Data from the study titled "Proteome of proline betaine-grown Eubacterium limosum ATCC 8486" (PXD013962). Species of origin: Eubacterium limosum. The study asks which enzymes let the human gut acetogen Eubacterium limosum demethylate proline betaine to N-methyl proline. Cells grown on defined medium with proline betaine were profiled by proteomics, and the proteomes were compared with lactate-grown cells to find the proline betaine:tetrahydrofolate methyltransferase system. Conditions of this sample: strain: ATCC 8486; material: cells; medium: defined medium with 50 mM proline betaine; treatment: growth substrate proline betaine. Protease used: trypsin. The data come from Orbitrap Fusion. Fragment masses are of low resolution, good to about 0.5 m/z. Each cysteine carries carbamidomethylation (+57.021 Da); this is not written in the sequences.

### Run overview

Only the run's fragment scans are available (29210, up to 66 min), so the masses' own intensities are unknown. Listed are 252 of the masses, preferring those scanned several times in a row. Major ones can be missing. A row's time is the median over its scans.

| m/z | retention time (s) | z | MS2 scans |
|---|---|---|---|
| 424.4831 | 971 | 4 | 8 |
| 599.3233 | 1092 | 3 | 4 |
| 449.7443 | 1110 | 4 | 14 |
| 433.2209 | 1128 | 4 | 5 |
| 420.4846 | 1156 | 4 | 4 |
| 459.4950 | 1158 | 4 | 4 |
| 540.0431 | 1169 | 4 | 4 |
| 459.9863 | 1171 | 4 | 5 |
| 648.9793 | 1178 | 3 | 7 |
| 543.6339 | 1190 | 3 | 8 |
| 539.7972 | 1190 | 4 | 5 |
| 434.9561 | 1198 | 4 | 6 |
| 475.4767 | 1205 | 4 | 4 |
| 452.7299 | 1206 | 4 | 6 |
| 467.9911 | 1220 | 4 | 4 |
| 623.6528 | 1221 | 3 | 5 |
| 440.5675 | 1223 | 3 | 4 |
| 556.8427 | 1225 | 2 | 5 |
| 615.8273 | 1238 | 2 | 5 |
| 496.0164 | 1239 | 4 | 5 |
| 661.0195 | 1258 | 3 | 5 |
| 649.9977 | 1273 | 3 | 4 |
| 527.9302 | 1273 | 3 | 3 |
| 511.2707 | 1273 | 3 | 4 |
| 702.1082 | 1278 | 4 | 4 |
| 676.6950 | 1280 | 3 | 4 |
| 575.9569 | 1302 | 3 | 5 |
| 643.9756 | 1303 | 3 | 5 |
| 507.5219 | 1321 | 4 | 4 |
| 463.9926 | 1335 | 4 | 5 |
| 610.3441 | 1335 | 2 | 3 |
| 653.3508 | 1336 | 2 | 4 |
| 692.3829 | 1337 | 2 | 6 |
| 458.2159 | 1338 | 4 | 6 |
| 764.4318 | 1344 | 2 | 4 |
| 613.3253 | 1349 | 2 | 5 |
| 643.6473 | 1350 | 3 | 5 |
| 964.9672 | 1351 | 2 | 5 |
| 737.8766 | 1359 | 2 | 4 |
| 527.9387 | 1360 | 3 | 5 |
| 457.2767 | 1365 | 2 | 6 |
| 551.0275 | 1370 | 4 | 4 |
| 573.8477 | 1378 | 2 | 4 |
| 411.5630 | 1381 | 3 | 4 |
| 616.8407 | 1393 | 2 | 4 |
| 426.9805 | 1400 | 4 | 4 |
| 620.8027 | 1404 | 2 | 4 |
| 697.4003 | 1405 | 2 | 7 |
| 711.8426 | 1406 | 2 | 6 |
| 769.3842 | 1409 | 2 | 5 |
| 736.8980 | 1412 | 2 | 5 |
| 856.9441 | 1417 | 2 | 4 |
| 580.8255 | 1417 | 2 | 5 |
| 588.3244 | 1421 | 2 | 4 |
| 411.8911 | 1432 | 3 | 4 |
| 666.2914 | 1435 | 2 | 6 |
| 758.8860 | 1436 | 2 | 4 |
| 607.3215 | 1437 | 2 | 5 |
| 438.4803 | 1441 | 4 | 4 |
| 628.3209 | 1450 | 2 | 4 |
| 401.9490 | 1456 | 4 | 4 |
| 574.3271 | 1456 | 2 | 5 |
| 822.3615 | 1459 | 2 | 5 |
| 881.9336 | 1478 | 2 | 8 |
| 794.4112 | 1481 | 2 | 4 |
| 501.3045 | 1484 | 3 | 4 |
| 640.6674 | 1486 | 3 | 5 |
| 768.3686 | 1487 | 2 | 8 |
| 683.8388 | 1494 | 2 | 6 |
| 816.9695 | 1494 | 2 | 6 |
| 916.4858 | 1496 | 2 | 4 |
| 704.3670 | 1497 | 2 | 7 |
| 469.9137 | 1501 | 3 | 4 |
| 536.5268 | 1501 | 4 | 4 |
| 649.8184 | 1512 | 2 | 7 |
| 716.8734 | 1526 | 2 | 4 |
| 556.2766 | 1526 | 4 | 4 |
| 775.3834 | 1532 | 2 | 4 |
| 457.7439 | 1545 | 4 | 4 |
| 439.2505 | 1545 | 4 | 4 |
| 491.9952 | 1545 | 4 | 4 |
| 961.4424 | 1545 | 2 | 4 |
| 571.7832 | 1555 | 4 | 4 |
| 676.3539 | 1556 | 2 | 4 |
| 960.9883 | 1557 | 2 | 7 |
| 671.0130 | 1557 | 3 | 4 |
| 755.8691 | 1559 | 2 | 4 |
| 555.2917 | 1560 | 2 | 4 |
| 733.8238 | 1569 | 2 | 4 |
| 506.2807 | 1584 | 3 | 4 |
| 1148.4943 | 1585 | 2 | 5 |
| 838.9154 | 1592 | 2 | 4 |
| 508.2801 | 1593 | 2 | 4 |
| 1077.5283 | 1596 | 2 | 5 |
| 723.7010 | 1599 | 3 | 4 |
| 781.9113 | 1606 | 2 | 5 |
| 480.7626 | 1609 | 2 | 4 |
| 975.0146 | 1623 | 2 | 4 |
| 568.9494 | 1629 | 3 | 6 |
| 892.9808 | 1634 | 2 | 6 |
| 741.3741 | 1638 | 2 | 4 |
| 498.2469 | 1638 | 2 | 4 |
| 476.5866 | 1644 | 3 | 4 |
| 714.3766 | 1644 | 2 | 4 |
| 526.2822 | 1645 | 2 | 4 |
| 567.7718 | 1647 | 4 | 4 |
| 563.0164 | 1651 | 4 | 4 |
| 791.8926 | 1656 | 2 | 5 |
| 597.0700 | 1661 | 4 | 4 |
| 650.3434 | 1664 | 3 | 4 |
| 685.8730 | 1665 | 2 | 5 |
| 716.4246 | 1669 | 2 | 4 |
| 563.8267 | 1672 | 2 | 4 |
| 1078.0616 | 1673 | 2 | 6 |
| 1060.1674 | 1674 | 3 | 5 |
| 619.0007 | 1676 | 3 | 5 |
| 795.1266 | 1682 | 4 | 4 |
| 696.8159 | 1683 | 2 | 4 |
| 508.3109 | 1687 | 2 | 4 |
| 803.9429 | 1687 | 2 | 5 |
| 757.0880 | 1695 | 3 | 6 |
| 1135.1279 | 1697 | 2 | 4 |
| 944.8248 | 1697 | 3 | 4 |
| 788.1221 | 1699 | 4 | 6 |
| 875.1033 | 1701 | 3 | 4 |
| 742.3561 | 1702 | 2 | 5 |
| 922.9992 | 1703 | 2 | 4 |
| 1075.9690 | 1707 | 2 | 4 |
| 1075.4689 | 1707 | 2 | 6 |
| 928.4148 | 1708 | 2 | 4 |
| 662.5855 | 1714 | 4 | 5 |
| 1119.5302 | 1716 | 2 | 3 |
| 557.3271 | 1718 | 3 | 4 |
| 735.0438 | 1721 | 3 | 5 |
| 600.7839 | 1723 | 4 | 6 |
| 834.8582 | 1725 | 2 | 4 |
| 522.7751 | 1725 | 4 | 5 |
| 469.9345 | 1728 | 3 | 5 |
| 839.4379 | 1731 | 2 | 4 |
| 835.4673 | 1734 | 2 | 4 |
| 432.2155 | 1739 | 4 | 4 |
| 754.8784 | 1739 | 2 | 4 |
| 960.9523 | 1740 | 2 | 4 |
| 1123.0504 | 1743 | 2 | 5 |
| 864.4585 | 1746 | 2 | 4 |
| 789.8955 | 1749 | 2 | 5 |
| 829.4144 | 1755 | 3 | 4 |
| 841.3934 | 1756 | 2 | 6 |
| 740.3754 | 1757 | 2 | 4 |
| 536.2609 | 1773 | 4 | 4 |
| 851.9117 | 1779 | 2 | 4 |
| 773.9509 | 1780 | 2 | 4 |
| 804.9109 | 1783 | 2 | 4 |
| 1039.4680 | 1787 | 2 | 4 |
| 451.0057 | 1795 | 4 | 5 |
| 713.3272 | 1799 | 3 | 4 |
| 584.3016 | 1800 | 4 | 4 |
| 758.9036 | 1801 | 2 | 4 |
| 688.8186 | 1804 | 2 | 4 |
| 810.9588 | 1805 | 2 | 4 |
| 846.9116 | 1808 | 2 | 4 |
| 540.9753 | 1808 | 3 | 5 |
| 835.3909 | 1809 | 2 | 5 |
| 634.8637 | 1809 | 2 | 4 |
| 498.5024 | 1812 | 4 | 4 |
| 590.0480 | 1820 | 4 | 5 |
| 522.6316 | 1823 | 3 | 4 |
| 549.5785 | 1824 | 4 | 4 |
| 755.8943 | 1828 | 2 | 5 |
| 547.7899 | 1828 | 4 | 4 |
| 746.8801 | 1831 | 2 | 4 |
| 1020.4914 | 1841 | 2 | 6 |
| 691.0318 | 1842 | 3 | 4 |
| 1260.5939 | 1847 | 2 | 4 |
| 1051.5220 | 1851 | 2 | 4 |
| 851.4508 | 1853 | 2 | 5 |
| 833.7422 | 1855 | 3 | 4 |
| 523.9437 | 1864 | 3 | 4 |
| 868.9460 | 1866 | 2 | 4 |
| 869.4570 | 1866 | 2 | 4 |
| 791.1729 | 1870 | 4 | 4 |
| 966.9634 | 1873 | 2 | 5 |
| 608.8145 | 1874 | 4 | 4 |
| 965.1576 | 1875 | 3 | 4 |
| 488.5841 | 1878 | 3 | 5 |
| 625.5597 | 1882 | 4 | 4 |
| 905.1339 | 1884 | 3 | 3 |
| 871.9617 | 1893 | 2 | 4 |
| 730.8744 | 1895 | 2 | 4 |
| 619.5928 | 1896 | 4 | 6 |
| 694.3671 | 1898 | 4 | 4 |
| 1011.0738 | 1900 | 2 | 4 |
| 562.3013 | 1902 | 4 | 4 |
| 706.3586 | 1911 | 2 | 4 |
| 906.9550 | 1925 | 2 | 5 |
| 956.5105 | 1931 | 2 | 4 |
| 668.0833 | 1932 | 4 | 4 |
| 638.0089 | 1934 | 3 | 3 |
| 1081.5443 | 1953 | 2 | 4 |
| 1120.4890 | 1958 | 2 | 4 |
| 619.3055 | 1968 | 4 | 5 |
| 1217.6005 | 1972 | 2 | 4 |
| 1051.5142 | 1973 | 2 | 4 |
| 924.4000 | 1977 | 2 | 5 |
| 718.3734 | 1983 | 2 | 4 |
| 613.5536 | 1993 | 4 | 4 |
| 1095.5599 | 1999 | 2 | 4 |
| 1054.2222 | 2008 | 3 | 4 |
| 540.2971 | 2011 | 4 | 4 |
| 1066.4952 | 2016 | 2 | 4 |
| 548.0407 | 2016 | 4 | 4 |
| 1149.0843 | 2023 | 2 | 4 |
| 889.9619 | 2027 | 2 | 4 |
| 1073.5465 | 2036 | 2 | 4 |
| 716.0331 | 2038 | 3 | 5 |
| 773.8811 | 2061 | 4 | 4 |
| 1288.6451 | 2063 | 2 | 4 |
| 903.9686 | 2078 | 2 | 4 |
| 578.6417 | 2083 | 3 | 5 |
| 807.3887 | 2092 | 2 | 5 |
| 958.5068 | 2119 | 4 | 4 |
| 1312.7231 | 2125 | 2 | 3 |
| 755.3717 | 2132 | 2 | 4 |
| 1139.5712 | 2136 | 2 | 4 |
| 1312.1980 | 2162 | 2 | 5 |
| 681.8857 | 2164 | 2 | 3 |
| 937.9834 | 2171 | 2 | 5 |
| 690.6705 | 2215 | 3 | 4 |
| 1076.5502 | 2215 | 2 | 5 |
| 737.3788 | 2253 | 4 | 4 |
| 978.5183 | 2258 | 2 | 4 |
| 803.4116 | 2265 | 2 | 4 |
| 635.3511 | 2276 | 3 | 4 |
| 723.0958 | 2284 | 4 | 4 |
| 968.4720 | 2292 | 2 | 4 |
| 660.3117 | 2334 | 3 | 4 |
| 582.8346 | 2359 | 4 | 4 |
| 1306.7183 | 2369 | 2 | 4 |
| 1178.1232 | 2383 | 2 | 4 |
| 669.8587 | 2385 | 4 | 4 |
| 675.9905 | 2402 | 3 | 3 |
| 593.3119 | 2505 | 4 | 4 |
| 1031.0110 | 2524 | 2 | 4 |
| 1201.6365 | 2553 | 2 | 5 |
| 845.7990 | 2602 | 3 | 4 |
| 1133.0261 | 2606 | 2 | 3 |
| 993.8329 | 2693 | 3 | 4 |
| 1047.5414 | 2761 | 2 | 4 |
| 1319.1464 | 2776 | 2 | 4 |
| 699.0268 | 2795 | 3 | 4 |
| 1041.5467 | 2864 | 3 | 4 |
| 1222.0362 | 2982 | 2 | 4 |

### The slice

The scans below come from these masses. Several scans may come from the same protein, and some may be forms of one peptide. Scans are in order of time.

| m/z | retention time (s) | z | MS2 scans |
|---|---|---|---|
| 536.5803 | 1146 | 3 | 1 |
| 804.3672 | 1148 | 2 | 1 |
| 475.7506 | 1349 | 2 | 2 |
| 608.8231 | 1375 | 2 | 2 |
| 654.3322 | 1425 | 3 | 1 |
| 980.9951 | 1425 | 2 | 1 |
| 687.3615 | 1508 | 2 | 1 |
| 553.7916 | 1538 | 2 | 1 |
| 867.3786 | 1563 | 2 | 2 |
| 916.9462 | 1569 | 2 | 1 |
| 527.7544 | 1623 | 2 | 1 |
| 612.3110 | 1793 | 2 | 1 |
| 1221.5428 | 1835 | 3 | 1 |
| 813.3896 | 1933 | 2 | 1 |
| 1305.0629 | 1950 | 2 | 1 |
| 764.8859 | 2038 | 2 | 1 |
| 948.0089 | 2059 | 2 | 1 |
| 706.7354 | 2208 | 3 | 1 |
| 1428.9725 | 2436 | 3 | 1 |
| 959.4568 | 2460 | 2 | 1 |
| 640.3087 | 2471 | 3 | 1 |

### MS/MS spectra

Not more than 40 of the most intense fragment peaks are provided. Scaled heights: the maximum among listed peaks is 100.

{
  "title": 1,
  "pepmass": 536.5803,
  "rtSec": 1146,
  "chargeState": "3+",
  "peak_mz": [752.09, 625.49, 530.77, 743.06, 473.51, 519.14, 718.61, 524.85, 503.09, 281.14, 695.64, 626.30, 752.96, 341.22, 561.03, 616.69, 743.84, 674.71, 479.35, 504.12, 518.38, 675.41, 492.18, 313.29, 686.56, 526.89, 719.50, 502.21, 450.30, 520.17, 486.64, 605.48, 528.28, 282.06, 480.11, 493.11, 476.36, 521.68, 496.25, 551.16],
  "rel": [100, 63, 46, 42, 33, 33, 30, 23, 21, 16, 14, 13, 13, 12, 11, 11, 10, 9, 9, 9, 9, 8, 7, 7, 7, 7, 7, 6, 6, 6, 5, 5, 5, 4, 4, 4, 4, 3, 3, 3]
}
Fragment ions:
* 476.36 = y4
* 605.48 = y5 +E
* 496.25 = y8²⁺ +KEE
* 561.03 = y9²⁺ +E
* 625.49 = y10²⁺ +E
* 674.71 = y11²⁺ +V
* 718.61 = y12²⁺ +S
* 479.35 = y12³⁺
* 502.21 = b9²⁺
* 695.64 = b12²⁺ +EKE
* 752.09 = b13²⁺ +I
* 341.22 = b4-H2O
* 743.06 = b13-H2O²⁺
* 530.77 = precursor-H2O³⁺
Matches:
1. GDSVEEKEEEKEIS | 0.99
Source protein: Stage 0 sporulation protein A homolog (B2M23_06120, A0AAC9W2L1)

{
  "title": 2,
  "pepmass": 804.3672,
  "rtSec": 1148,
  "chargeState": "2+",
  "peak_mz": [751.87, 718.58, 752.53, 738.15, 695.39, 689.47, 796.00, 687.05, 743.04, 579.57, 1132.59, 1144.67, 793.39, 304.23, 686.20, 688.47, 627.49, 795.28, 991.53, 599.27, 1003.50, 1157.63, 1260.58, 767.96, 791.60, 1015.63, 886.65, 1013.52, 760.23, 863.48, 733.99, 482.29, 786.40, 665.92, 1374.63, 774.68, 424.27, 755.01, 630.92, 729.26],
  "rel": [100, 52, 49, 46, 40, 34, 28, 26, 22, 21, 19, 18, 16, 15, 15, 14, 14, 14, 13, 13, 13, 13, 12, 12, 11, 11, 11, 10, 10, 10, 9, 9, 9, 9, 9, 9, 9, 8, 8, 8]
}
The same neutral mass as scan 1, in a different charge state and at about the same time. The peaks in common include that scan's b12²⁺, b13²⁺ and y12²⁺.
Fragment ions:
* 863.48 = y7
* 991.53 = y8 +K
* 718.58 = y12²⁺
* 1003.50 = b9
* 1132.59 = b10 +E
* 1260.58 = b11 +K
* 630.92 = b11²⁺
* 695.39 = b12²⁺ +E
* 751.87 = b13²⁺ +I
* 599.27 = b6-H2O
* 795.28 = precursor-H2O²⁺
Matches:
1. GDSVEEKEEEKEIS | 0.99
Source protein: Stage 0 sporulation protein A homolog (B2M23_06120, A0AAC9W2L1)

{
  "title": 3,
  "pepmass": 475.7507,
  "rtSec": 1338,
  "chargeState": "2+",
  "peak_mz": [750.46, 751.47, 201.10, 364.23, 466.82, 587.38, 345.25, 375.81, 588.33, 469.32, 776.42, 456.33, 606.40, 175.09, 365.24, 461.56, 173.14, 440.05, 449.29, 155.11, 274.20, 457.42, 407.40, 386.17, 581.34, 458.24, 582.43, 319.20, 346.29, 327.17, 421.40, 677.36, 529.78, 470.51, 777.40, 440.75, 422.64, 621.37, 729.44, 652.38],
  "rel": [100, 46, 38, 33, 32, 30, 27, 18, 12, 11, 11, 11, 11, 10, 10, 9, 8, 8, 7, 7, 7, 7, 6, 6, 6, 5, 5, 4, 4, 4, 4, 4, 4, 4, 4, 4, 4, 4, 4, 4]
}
Fragment ions:
* 175.09 = y1 +R
* 274.20 = y2 +V
* 345.25 = y3 +A
* 587.38 = y5 +LE
* 750.46 = y6 +Y
* 375.81 = y6²⁺
* 201.10 = b2 +AE
* 364.23 = b3 +Y
* 606.40 = b5 +LE
* 677.36 = b6 +A
* 776.42 = b7 +V
* 327.17 = y3-H2O
* 456.33 = y4-H2O
* 173.14 = a2
* 449.29 = a4
* 466.82 = precursor-H2O²⁺
* 365.24 = b3 iso1
* 751.47 = y6 iso1
* 777.40 = b7 iso1
Matches:
1. AEYLEAVR | 0.99
Source protein: UPF0291 protein PTZ04_11980 (PTZ04_11980, A0ABT5UPU0)

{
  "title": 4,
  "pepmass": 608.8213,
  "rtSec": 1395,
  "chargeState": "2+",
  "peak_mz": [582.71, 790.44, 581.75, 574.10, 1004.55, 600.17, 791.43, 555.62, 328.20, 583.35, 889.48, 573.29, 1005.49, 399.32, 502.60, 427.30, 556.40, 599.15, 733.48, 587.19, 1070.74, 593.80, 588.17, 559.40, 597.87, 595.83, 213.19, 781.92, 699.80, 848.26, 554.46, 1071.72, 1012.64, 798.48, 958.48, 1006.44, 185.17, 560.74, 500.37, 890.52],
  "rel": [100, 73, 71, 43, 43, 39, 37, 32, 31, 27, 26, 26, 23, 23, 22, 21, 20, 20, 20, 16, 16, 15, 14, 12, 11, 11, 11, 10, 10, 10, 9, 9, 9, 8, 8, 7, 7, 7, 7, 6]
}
Fragment ions:
* 573.29 = y7
* 733.48 = y8 +C
* 790.44 = y9 +G
* 889.48 = y10 +V
* 1004.55 = y11 +D
* 559.40 = y12²⁺ +L
* 213.19 = b2 +VL
* 328.20 = b3 +D
* 427.30 = b4 +V
* 798.48 = b9-NH3
* 185.17 = a2
* 399.32 = a4
* 600.17 = precursor-H2O²⁺
* 791.43 = y9 iso1
* 890.52 = y10 iso1
* 1005.49 = y11 iso1
Matches:
1. VLDVGCGGGAALK | 0.99
Source protein: UPF0291 protein PTZ04_11980 (PTZ04_11980, A0ABT5UPU0)

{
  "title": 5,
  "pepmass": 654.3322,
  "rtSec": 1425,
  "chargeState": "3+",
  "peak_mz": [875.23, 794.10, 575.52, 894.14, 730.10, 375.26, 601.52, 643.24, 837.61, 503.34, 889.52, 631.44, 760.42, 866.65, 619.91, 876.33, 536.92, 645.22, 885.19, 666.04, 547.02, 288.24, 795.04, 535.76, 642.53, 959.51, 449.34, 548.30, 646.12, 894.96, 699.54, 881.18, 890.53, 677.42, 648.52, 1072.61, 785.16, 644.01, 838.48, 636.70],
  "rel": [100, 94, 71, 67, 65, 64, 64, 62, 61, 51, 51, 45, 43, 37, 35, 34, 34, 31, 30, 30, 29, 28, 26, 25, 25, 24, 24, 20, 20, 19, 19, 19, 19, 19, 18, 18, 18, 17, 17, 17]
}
Fragment ions:
* 288.24 = y2 +LR
* 375.26 = y3 +S
* 503.34 = y4 +Q
* 631.44 = y5 +Q
* 760.42 = y6 +E
* 889.52 = y7 +E
* 959.51 = b9
* 1072.61 = b10 +L
* 536.92 = b10²⁺
* 601.52 = b11²⁺ +E
* 666.04 = b12²⁺ +E
* 730.10 = b13²⁺ +Q
* 794.10 = b14²⁺ +Q
* 837.61 = b15²⁺ +S
* 894.14 = b16²⁺ +L
* 785.16 = b14-H2O²⁺
* 648.52 = precursor-H2O³⁺
* 890.53 = y7 iso1
Matches:
1. KAEGLTTEELEEQQSLR | 0.99
Source protein: UPF0291 protein PTZ04_11980 (PTZ04_11980, A0ABT5UPU0)

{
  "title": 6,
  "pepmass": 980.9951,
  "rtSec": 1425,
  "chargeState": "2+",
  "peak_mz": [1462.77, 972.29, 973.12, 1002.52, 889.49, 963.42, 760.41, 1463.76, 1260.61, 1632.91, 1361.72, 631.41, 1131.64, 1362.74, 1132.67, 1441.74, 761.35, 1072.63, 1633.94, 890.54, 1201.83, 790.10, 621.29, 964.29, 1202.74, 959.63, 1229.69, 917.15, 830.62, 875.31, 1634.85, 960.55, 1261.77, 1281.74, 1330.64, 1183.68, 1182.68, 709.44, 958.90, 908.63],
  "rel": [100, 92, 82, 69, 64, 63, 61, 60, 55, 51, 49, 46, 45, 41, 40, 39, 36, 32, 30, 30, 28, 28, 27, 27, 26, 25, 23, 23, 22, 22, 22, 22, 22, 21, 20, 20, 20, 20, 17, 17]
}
Same neutral mass as scan 5, at another charge and at about the same time. Shared peaks include that scan's b9, b10, y5, y6 and y7.
Fragment ions:
* 631.41 = y5
* 760.41 = y6 +E
* 889.49 = y7 +E
* 1002.52 = y8 +L
* 1131.64 = y9 +E
* 1260.61 = y10 +E
* 1361.72 = y11 +T
* 1462.77 = y12 +T
* 1632.91 = y14 +GL
* 917.15 = y16²⁺ +AE
* 830.62 = b8
* 959.63 = b9 +E
* 1072.63 = b10 +L
* 1330.64 = b12 +EE
* 1183.68 = b11-H2O
* 1441.74 = b13-NH3
* 972.29 = precursor-H2O²⁺
* 761.35 = y6 iso1
* 890.54 = y7 iso1
* 1132.67 = y9 iso1
* 1261.77 = y10 iso1
* 1362.74 = y11 iso1
* 1463.76 = y12 iso1
* 1633.94 = y14 iso1
Matches:
1. KAEGLTTEELEEQQSLR | 0.99
Source protein: UPF0291 protein PTZ04_11980 (PTZ04_11980, A0ABT5UPU0)

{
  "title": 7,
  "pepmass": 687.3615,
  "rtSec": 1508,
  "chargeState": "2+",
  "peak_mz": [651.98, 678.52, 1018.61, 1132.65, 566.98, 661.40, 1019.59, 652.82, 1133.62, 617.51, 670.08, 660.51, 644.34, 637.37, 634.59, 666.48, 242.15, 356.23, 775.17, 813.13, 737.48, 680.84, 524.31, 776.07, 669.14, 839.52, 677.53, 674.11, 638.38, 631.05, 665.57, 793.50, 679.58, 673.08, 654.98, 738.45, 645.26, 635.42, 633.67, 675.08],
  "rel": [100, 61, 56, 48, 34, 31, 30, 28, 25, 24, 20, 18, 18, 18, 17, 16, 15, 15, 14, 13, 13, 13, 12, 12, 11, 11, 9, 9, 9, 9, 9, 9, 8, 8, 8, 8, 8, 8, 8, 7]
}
Fragment ions:
* 524.31 = y4
* 637.37 = y5 +I
* 793.50 = y7 +GV
* 1018.61 = y9 +PQ
* 1132.65 = y10 +N
* 566.98 = y10²⁺
* 631.05 = y11²⁺ +Q
* 242.15 = b2 +IQ
* 356.23 = b3 +N
* 737.48 = b7
* 678.52 = precursor-H2O²⁺
* 738.45 = b7 iso1
* 1019.59 = y9 iso1
* 1133.62 = y10 iso1
Matches:
1. IQNPQGVIDYAR | 0.99
Source protein: Phosphatidylglycerol lysyltransferase C-terminal domain-containing protein (B2M23_07955, A0AAC9QYQ5)

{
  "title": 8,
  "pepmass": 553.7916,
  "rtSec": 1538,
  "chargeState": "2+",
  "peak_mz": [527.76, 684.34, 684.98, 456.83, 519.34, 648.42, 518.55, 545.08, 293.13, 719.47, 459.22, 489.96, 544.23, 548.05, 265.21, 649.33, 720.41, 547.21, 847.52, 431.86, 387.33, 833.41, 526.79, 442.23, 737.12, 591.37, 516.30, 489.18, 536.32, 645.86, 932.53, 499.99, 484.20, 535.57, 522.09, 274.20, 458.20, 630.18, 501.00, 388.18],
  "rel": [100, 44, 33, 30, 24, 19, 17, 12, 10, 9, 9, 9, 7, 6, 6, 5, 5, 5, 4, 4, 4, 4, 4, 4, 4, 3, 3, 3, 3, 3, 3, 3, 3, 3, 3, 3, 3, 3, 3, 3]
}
Fragment ions:
* 274.20 = y2 +VR
* 387.33 = y3 +I
* 591.37 = y5 +GF
* 648.42 = y6 +G
* 719.47 = y7 +A
* 847.52 = y8 +Q
* 489.96 = y9²⁺ +M
* 388.18 = b4
* 459.22 = b5 +A
* 516.30 = b6 +G
* 833.41 = b9 +GFI
* 932.53 = b10 +V
* 442.23 = b5-NH3
* 545.08 = precursor-H2O²⁺
* 649.33 = y6 iso1
Matches:
1. GAMQAGGFIVR | 0.99
Source protein: B12-binding domain-containing protein (B2M23_06075, A0AAC9QSY3)

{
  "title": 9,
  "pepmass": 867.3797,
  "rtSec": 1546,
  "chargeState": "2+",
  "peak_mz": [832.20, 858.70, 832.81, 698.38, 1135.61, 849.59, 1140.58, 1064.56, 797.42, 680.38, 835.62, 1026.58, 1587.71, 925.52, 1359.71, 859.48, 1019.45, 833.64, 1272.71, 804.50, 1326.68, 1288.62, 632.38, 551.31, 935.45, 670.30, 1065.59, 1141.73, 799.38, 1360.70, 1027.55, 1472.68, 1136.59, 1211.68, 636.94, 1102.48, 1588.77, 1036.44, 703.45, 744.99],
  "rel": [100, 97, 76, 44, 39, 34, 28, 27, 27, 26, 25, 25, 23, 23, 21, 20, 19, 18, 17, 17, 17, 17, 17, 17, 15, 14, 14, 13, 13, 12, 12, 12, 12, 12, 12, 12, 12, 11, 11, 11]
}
Fragment ions:
* 632.38 = y5
* 703.45 = y6 +A
* 804.50 = y7 +T
* 935.45 = y8 +M
* 1064.56 = y9 +E
* 1135.61 = y10 +A
* 1272.71 = y11 +H
* 636.94 = y11²⁺
* 1359.71 = y12 +S
* 744.99 = y13²⁺ +E
* 670.30 = b6
* 799.38 = b7 +E
* 1102.48 = b10 +MTA
* 1288.62 = b11 +W
* 1472.68 = b13 +AL
* 1587.71 = b14 +D
* 680.38 = y12²⁺ or b12²⁺
* 858.70 = precursor-H2O²⁺
* 1065.59 = y9 iso1
* 1136.59 = y10 iso1
* 1360.70 = y12 iso1
* 1588.77 = b14 iso1
Matches:
1. MNESHAEMTAWALDK | 0.90
Source protein: UPF0291 protein PTZ04_11980 (PTZ04_11980, A0ABT5UPU0)

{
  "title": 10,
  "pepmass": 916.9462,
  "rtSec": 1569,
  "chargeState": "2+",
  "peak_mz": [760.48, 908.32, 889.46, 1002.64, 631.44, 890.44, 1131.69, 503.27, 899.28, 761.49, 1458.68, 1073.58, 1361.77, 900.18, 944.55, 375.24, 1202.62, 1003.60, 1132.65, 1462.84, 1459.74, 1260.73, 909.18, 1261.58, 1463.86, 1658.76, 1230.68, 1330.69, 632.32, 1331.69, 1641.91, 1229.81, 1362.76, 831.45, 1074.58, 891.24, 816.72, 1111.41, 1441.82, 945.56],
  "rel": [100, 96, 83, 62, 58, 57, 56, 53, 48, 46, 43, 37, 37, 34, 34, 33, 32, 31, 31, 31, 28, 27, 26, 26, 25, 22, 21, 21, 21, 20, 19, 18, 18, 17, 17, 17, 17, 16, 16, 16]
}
Compared with scan 5, this peptide measures about 128.10 Da lighter. The peaks in common include scan 5's y3, y4, y5, y6 and y7. Shifted by that mass: that scan's b9 to 831.45 (b8 here), b10 to 944.55 (b9 here).
Fragment ions:
* 375.24 = y3 +SLR
* 503.27 = y4 +Q
* 631.44 = y5 +Q
* 760.48 = y6 +E
* 889.46 = y7 +E
* 1002.64 = y8 +L
* 1131.69 = y9 +E
* 1260.73 = y10 +E
* 1361.77 = y11 +T
* 1462.84 = y12 +T
* 831.45 = b8
* 944.55 = b9 +L
* 1073.58 = b10 +E
* 1202.62 = b11 +E
* 1330.69 = b12 +Q
* 1458.68 = b13 +Q
* 1658.76 = b15 +SL
* 1441.82 = b13-NH3
* 1641.91 = b15-NH3
* 908.32 = precursor-H2O²⁺
* 632.32 = y5 iso1
* 761.49 = y6 iso1
* 890.44 = y7 iso1
* 945.56 = b9 iso1
* 1003.60 = y8 iso1
* 1074.58 = b10 iso1
* 1132.65 = y9 iso1
* 1261.58 = y10 iso1
* 1331.69 = b12 iso1
* 1362.76 = y11 iso1
* 1459.74 = b13 iso1
* 1463.86 = y12 iso1
Matches:
1. AEGLTTEELEEQQSLR | 0.99
Source protein: UPF0291 protein PTZ04_11980 (PTZ04_11980, A0ABT5UPU0)

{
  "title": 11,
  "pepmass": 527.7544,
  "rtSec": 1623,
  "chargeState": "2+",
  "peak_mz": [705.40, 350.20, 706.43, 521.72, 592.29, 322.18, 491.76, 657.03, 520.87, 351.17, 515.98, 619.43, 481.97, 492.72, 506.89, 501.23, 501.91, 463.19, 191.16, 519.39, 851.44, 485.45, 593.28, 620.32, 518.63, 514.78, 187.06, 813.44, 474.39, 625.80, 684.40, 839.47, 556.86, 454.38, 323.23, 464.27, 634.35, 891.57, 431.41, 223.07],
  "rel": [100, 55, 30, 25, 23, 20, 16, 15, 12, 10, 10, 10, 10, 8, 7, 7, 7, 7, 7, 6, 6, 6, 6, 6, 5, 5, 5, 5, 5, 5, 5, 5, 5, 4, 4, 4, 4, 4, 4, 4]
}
Fragment ions:
* 592.29 = y5
* 705.40 = y6 +I
* 891.57 = y7 +W
* 350.20 = b2 +YW
* 463.19 = b3 +I
* 851.44 = b6 +CVE
* 187.06 = y2-NH3
* 322.18 = a2
* 351.17 = b2 iso1
* 593.28 = y5 iso1
* 706.43 = y6 iso1
Matches:
1. YWICVEGK | 0.99
Source protein: UPF0291 protein PTZ04_11980 (PTZ04_11980, A0ABT5UPU0)

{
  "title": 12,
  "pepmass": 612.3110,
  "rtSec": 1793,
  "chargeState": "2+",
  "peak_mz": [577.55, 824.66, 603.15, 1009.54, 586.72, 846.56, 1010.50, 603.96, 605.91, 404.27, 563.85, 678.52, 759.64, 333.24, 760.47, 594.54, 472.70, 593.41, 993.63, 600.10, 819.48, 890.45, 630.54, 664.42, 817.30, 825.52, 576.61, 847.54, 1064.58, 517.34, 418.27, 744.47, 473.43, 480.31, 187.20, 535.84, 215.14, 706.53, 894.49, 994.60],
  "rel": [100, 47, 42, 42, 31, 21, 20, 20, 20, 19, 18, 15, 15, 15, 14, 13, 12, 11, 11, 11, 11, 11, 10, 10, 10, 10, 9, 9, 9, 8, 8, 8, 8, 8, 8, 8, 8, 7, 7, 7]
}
Fragment ions:
* 480.31 = y4
* 593.41 = y5 +L
* 664.42 = y6 +A
* 894.49 = y8 +TE
* 1009.54 = y9 +D
* 215.14 = b2 +TL
* 744.47 = b7
* 187.20 = a2
* 603.15 = precursor-H2O²⁺
* 1010.50 = y9 iso1
Matches:
1. TLDTEALDAFK | 0.99
Source protein: Uncharacterized protein (PTZ04_07500, A0ABT5UMI0)

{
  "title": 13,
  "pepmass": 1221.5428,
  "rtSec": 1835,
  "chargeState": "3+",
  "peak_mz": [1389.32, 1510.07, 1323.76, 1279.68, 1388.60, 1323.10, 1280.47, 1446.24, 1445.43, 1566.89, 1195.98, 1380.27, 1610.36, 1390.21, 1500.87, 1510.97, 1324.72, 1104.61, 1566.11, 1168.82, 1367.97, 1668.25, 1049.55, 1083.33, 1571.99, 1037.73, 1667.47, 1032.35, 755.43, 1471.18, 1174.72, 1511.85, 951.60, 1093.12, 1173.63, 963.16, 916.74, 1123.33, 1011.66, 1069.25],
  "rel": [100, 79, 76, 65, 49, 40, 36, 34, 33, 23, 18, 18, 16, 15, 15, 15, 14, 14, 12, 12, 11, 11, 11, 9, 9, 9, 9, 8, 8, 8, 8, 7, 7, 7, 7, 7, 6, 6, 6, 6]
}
Fragment ions:
* 963.16 = y16²⁺
* 1279.68 = y21²⁺
* 1323.10 = y22²⁺ +S
* 1388.60 = y23²⁺ +M
* 1445.43 = y24²⁺ +I
* 1510.07 = y25²⁺ +E
* 1566.11 = y26²⁺ +I
* 1667.47 = y28²⁺ +DS
* 1104.61 = b10
* 1471.18 = b25²⁺
* 1500.87 = y25-H2O²⁺
* 755.43 = b7-H2O
Matches:
1. SQLDSIEIMSPDYEESYTEEDKTHIAEMNEK as its M+1 isotope | 0.90
Source protein: UPF0291 protein PTZ04_11980 (PTZ04_11980, A0ABT5UPU0)

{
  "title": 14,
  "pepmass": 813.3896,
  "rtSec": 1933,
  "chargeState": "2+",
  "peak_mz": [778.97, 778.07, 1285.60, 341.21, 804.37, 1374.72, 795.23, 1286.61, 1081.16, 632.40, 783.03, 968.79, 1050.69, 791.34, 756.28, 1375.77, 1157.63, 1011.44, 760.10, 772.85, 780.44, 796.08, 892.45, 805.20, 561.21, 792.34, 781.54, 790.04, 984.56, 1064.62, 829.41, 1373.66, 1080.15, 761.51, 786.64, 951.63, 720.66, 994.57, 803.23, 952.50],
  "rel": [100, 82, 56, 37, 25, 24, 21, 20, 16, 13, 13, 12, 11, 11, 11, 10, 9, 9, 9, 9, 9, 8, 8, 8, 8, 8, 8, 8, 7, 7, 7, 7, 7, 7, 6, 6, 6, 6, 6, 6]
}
Fragment ions:
* 341.21 = y3 +PPK
* 632.40 = y5 +YQ
* 892.45 = y7 +LF
* 1050.69 = y9 +SA
* 561.21 = y10²⁺ +A
* 778.07 = y13²⁺ +CWS
* 994.57 = b9
* 1157.63 = b10 +Y
* 1285.60 = b11 +Q
* 761.51 = y6-H2O
* 829.41 = b8-H2O
* 804.37 = precursor-H2O²⁺
* 1286.61 = b11 iso1
Matches:
1. ACWSASALFYQPPK | 0.99
Source protein: Uncharacterized protein (PTZ04_07500, A0ABT5UMI0)

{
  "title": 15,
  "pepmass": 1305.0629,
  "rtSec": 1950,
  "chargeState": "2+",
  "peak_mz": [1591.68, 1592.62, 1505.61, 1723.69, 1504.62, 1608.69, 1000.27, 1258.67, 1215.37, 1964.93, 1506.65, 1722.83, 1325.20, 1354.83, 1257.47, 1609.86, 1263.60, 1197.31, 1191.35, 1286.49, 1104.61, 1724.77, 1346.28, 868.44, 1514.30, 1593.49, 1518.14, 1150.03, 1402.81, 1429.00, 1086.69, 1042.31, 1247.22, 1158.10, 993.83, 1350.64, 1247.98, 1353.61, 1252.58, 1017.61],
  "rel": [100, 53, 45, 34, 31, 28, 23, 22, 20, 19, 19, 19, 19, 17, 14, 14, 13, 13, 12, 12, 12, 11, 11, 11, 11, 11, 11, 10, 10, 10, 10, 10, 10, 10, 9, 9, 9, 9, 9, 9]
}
Fragment ions:
* 1000.27 = y8
* 1504.62 = y12
* 1591.68 = y13 +S
* 1722.83 = y14 +M
* 1964.93 = y16 +EI
* 1197.31 = y20²⁺
* 1017.61 = b9
* 1104.61 = b10 +S
* 1608.69 = b14
* 868.44 = b8-H2O
* 1086.69 = b10-H2O
* 1592.62 = y13 iso1
* 1609.86 = b14 iso1
Matches:
1. SQLDSIEIMSPDYEESYTEEDK as its M+1 isotope | 0.90
Source protein: UPF0291 protein PTZ04_11980 (PTZ04_11980, A0ABT5UPU0)

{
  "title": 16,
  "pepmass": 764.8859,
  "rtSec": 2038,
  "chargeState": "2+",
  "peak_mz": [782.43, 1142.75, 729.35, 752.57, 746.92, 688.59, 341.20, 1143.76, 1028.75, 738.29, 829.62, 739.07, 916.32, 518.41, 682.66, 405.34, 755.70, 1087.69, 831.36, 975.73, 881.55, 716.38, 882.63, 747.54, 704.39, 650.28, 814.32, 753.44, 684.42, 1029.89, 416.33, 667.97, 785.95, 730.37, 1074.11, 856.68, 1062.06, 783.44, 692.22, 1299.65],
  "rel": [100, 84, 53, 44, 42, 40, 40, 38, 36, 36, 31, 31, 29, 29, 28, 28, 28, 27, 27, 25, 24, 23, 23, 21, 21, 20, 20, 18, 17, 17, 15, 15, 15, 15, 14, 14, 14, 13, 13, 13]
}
Fragment ions:
* 405.34 = y3 +TER
* 518.41 = y4 +L
* 782.43 = y6 +TY
* 881.55 = y7 +V
* 1028.75 = y8 +F
* 1142.75 = y9 +N
* 650.28 = y11²⁺ +GV
* 747.54 = b7
* 831.36 = b8-NH3
* 783.44 = y6 iso1
* 1029.89 = y8 iso1
* 1143.76 = y9 iso1
Matches:
1. ETGVNFVTYLTER | 0.99
Source protein: Stage 0 sporulation protein A homolog (B2M23_06120, A0AAC9W2L1)

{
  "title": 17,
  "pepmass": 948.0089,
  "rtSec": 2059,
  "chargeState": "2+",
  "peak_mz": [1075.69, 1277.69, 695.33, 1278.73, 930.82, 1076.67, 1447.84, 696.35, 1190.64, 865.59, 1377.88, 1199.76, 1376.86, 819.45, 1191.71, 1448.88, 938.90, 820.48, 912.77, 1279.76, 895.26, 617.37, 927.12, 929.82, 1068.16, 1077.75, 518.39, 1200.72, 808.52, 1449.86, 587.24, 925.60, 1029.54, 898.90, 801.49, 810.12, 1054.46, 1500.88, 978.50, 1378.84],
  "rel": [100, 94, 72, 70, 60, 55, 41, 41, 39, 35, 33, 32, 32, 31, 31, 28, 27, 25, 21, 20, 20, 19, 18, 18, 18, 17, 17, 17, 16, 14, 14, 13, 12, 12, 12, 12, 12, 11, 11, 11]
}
Fragment ions: nothing assigned
Matches: not identified

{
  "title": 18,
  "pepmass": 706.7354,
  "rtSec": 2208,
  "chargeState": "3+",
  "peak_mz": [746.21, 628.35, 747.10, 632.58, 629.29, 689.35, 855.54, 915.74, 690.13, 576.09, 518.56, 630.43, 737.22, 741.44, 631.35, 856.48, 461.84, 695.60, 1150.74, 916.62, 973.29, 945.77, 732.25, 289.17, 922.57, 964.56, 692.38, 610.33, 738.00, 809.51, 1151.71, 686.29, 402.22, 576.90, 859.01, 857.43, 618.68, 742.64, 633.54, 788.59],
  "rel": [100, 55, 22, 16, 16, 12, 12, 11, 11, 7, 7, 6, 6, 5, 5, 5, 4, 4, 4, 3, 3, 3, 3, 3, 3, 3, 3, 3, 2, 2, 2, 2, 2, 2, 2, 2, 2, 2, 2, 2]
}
Fragment ions:
* 289.17 = y2 +NR
* 402.22 = y3 +I
* 628.35 = y5 +PE
* 741.44 = y6 +I
* 855.54 = y7 +N
* 809.51 = b7
* 922.57 = b8 +L
* 461.84 = b8²⁺
* 518.56 = b9²⁺ +L
* 1150.74 = b10 +D
* 576.09 = b10²⁺
* 632.58 = b11²⁺ +I
* 689.35 = b12²⁺ +N
* 746.21 = b13²⁺ +I
* 915.74 = b16²⁺ +PEI
* 610.33 = y5-H2O
* 692.38 = b6-H2O
* 629.29 = y5 iso1
* 856.48 = y7 iso1
* 1151.71 = b10 iso1
Matches:
1. RLDPDIVLLDINIPEINR | 0.99
Source protein: Stage 0 sporulation protein A homolog (B2M23_06120, A0AAC9W2L1)

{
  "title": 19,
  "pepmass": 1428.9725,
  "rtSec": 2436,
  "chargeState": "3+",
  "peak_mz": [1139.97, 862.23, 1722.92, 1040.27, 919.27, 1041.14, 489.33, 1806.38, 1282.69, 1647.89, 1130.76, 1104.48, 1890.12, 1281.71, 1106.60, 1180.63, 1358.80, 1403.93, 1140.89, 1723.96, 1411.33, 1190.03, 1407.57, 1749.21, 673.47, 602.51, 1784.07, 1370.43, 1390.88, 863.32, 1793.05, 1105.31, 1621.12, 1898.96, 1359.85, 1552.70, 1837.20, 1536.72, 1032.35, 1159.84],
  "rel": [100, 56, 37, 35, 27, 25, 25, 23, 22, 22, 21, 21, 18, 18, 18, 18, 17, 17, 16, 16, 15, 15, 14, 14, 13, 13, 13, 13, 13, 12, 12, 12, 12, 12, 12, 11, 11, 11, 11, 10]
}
Fragment ions: nothing assigned
Matches: not identified

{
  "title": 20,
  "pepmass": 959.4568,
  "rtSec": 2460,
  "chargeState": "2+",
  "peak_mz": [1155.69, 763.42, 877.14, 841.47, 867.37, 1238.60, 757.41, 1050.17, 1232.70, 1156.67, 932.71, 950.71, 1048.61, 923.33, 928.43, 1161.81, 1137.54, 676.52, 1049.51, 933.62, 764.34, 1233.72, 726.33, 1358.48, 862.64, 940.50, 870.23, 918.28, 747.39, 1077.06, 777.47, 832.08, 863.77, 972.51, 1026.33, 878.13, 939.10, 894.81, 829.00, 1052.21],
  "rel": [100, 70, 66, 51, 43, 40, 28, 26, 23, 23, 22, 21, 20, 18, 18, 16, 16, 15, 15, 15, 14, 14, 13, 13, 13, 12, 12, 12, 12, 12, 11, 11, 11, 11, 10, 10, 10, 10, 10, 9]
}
Fragment ions:
* 676.52 = y5
* 763.42 = y6 +S
* 862.64 = y7 +V
* 933.62 = y8 +A
* 1048.61 = y9 +D
* 1161.81 = y10 +I
* 1232.70 = y11 +A
* 757.41 = b7
* 1155.69 = b11
* 950.71 = precursor-H2O²⁺
* 764.34 = y6 iso1
* 1049.51 = y9 iso1
* 1156.67 = b11 iso1
* 1233.72 = y11 iso1
Matches:
1. DEAIEQAIDAVSDDWLK | 0.90
Source protein: Phosphatidylglycerol lysyltransferase C-terminal domain-containing protein (B2M23_07955, A0AAC9QYQ5)

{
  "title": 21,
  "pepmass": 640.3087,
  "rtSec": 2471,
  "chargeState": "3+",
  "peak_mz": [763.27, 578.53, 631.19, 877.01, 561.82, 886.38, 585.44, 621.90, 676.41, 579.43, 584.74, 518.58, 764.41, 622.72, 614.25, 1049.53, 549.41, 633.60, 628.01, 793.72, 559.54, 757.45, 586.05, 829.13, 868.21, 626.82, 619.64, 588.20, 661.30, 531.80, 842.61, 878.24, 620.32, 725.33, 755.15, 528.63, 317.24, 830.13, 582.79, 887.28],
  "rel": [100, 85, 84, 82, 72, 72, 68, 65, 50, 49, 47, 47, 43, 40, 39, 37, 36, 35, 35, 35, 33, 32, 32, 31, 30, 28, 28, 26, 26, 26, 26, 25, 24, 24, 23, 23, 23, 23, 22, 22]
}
Fragment ions:
* 676.41 = y5
* 763.27 = y6 +S
* 757.45 = b7
* 528.63 = b10²⁺ +IDA
* 578.53 = b11²⁺ +V
* 621.90 = b12²⁺ +S
* 886.38 = b16²⁺
* 764.41 = y6 iso1
Matches:
1. DEAIEQAIDAVSDDWLK as its M+1 isotope | 0.60
Source protein: Phosphatidylglycerol lysyltransferase C-terminal domain-containing protein (B2M23_07955, A0AAC9QYQ5), if the peptide is right

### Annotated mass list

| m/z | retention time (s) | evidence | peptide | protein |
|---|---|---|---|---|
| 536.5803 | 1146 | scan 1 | GDSVEEKEEEKEIS | Stage 0 sporulation protein A homolog (A0AAC9W2L1) |
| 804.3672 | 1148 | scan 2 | GDSVEEKEEEKEIS | Stage 0 sporulation protein A homolog (A0AAC9W2L1) |
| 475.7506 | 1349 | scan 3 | AEYLEAVR | UPF0291 protein PTZ04_11980 (A0ABT5UPU0) |
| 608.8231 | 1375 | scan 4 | VLDVGCGGGAALK | UPF0291 protein PTZ04_11980 (A0ABT5UPU0) |
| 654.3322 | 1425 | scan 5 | KAEGLTTEELEEQQSLR | UPF0291 protein PTZ04_11980 (A0ABT5UPU0) |
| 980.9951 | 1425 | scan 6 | KAEGLTTEELEEQQSLR | UPF0291 protein PTZ04_11980 (A0ABT5UPU0) |
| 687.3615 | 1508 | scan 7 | IQNPQGVIDYAR | Phosphatidylglycerol lysyltransferase C-terminal domain-containing protein (A0AAC9QYQ5) |
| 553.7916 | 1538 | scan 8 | GAMQAGGFIVR | B12-binding domain-containing protein (A0AAC9QSY3) |
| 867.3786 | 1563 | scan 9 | MNESHAEMTAWALDK | UPF0291 protein PTZ04_11980 (A0ABT5UPU0) |
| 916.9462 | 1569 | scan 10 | AEGLTTEELEEQQSLR | UPF0291 protein PTZ04_11980 (A0ABT5UPU0) |
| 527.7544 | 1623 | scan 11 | YWICVEGK | UPF0291 protein PTZ04_11980 (A0ABT5UPU0) |
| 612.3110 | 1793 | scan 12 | TLDTEALDAFK | Uncharacterized protein (A0ABT5UMI0) |
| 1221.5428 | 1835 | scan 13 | SQLDSIEIMSPDYEESYTEEDKTHIAEMNEK as its M+1 isotope | UPF0291 protein PTZ04_11980 (A0ABT5UPU0) |
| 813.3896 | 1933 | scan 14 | ACWSASALFYQPPK | Uncharacterized protein (A0ABT5UMI0) |
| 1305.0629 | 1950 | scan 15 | SQLDSIEIMSPDYEESYTEEDK as its M+1 isotope | UPF0291 protein PTZ04_11980 (A0ABT5UPU0) |
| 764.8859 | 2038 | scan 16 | ETGVNFVTYLTER | Stage 0 sporulation protein A homolog (A0AAC9W2L1) |
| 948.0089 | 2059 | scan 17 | unknown | - |
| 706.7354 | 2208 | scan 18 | RLDPDIVLLDINIPEINR | Stage 0 sporulation protein A homolog (A0AAC9W2L1) |
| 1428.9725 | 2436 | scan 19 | unknown | - |
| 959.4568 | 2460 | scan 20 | DEAIEQAIDAVSDDWLK | Phosphatidylglycerol lysyltransferase C-terminal domain-containing protein (A0AAC9QYQ5) |
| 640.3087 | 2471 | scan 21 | DEAIEQAIDAVSDDWLK as its M+1 isotope (uncertain) | Phosphatidylglycerol lysyltransferase C-terminal domain-containing protein (A0AAC9QYQ5), if the peptide is right |

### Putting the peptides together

- Scans 1, 2, 16 and 18: 3 peptides of Stage 0 sporulation protein A homolog (B2M23_06120, A0AAC9W2L1). These scans cover residues 46-63, 281-293 and 345-358 of its 358 residues.
- Scans 3, 4, 5, 6, 9, 10, 11, 13 and 15: 8 peptides of UPF0291 protein PTZ04_11980 (PTZ04_11980, A0ABT5UPU0). These scans cover residues 18-42, 47-77, 114-128, 137-149 and 289-296 of its 297 residues.
- Scans 7 and 20: 2 peptides of Phosphatidylglycerol lysyltransferase C-terminal domain-containing protein (B2M23_07955, A0AAC9QYQ5). These scans cover residues 190-206 and 364-375 of its 390 residues. Scan 21 may belong here too.
- Scans 12 and 14: 2 peptides of Uncharacterized protein (PTZ04_07500, A0ABT5UMI0). These scans cover residues 33-46 and 50-60 of its 125 residues.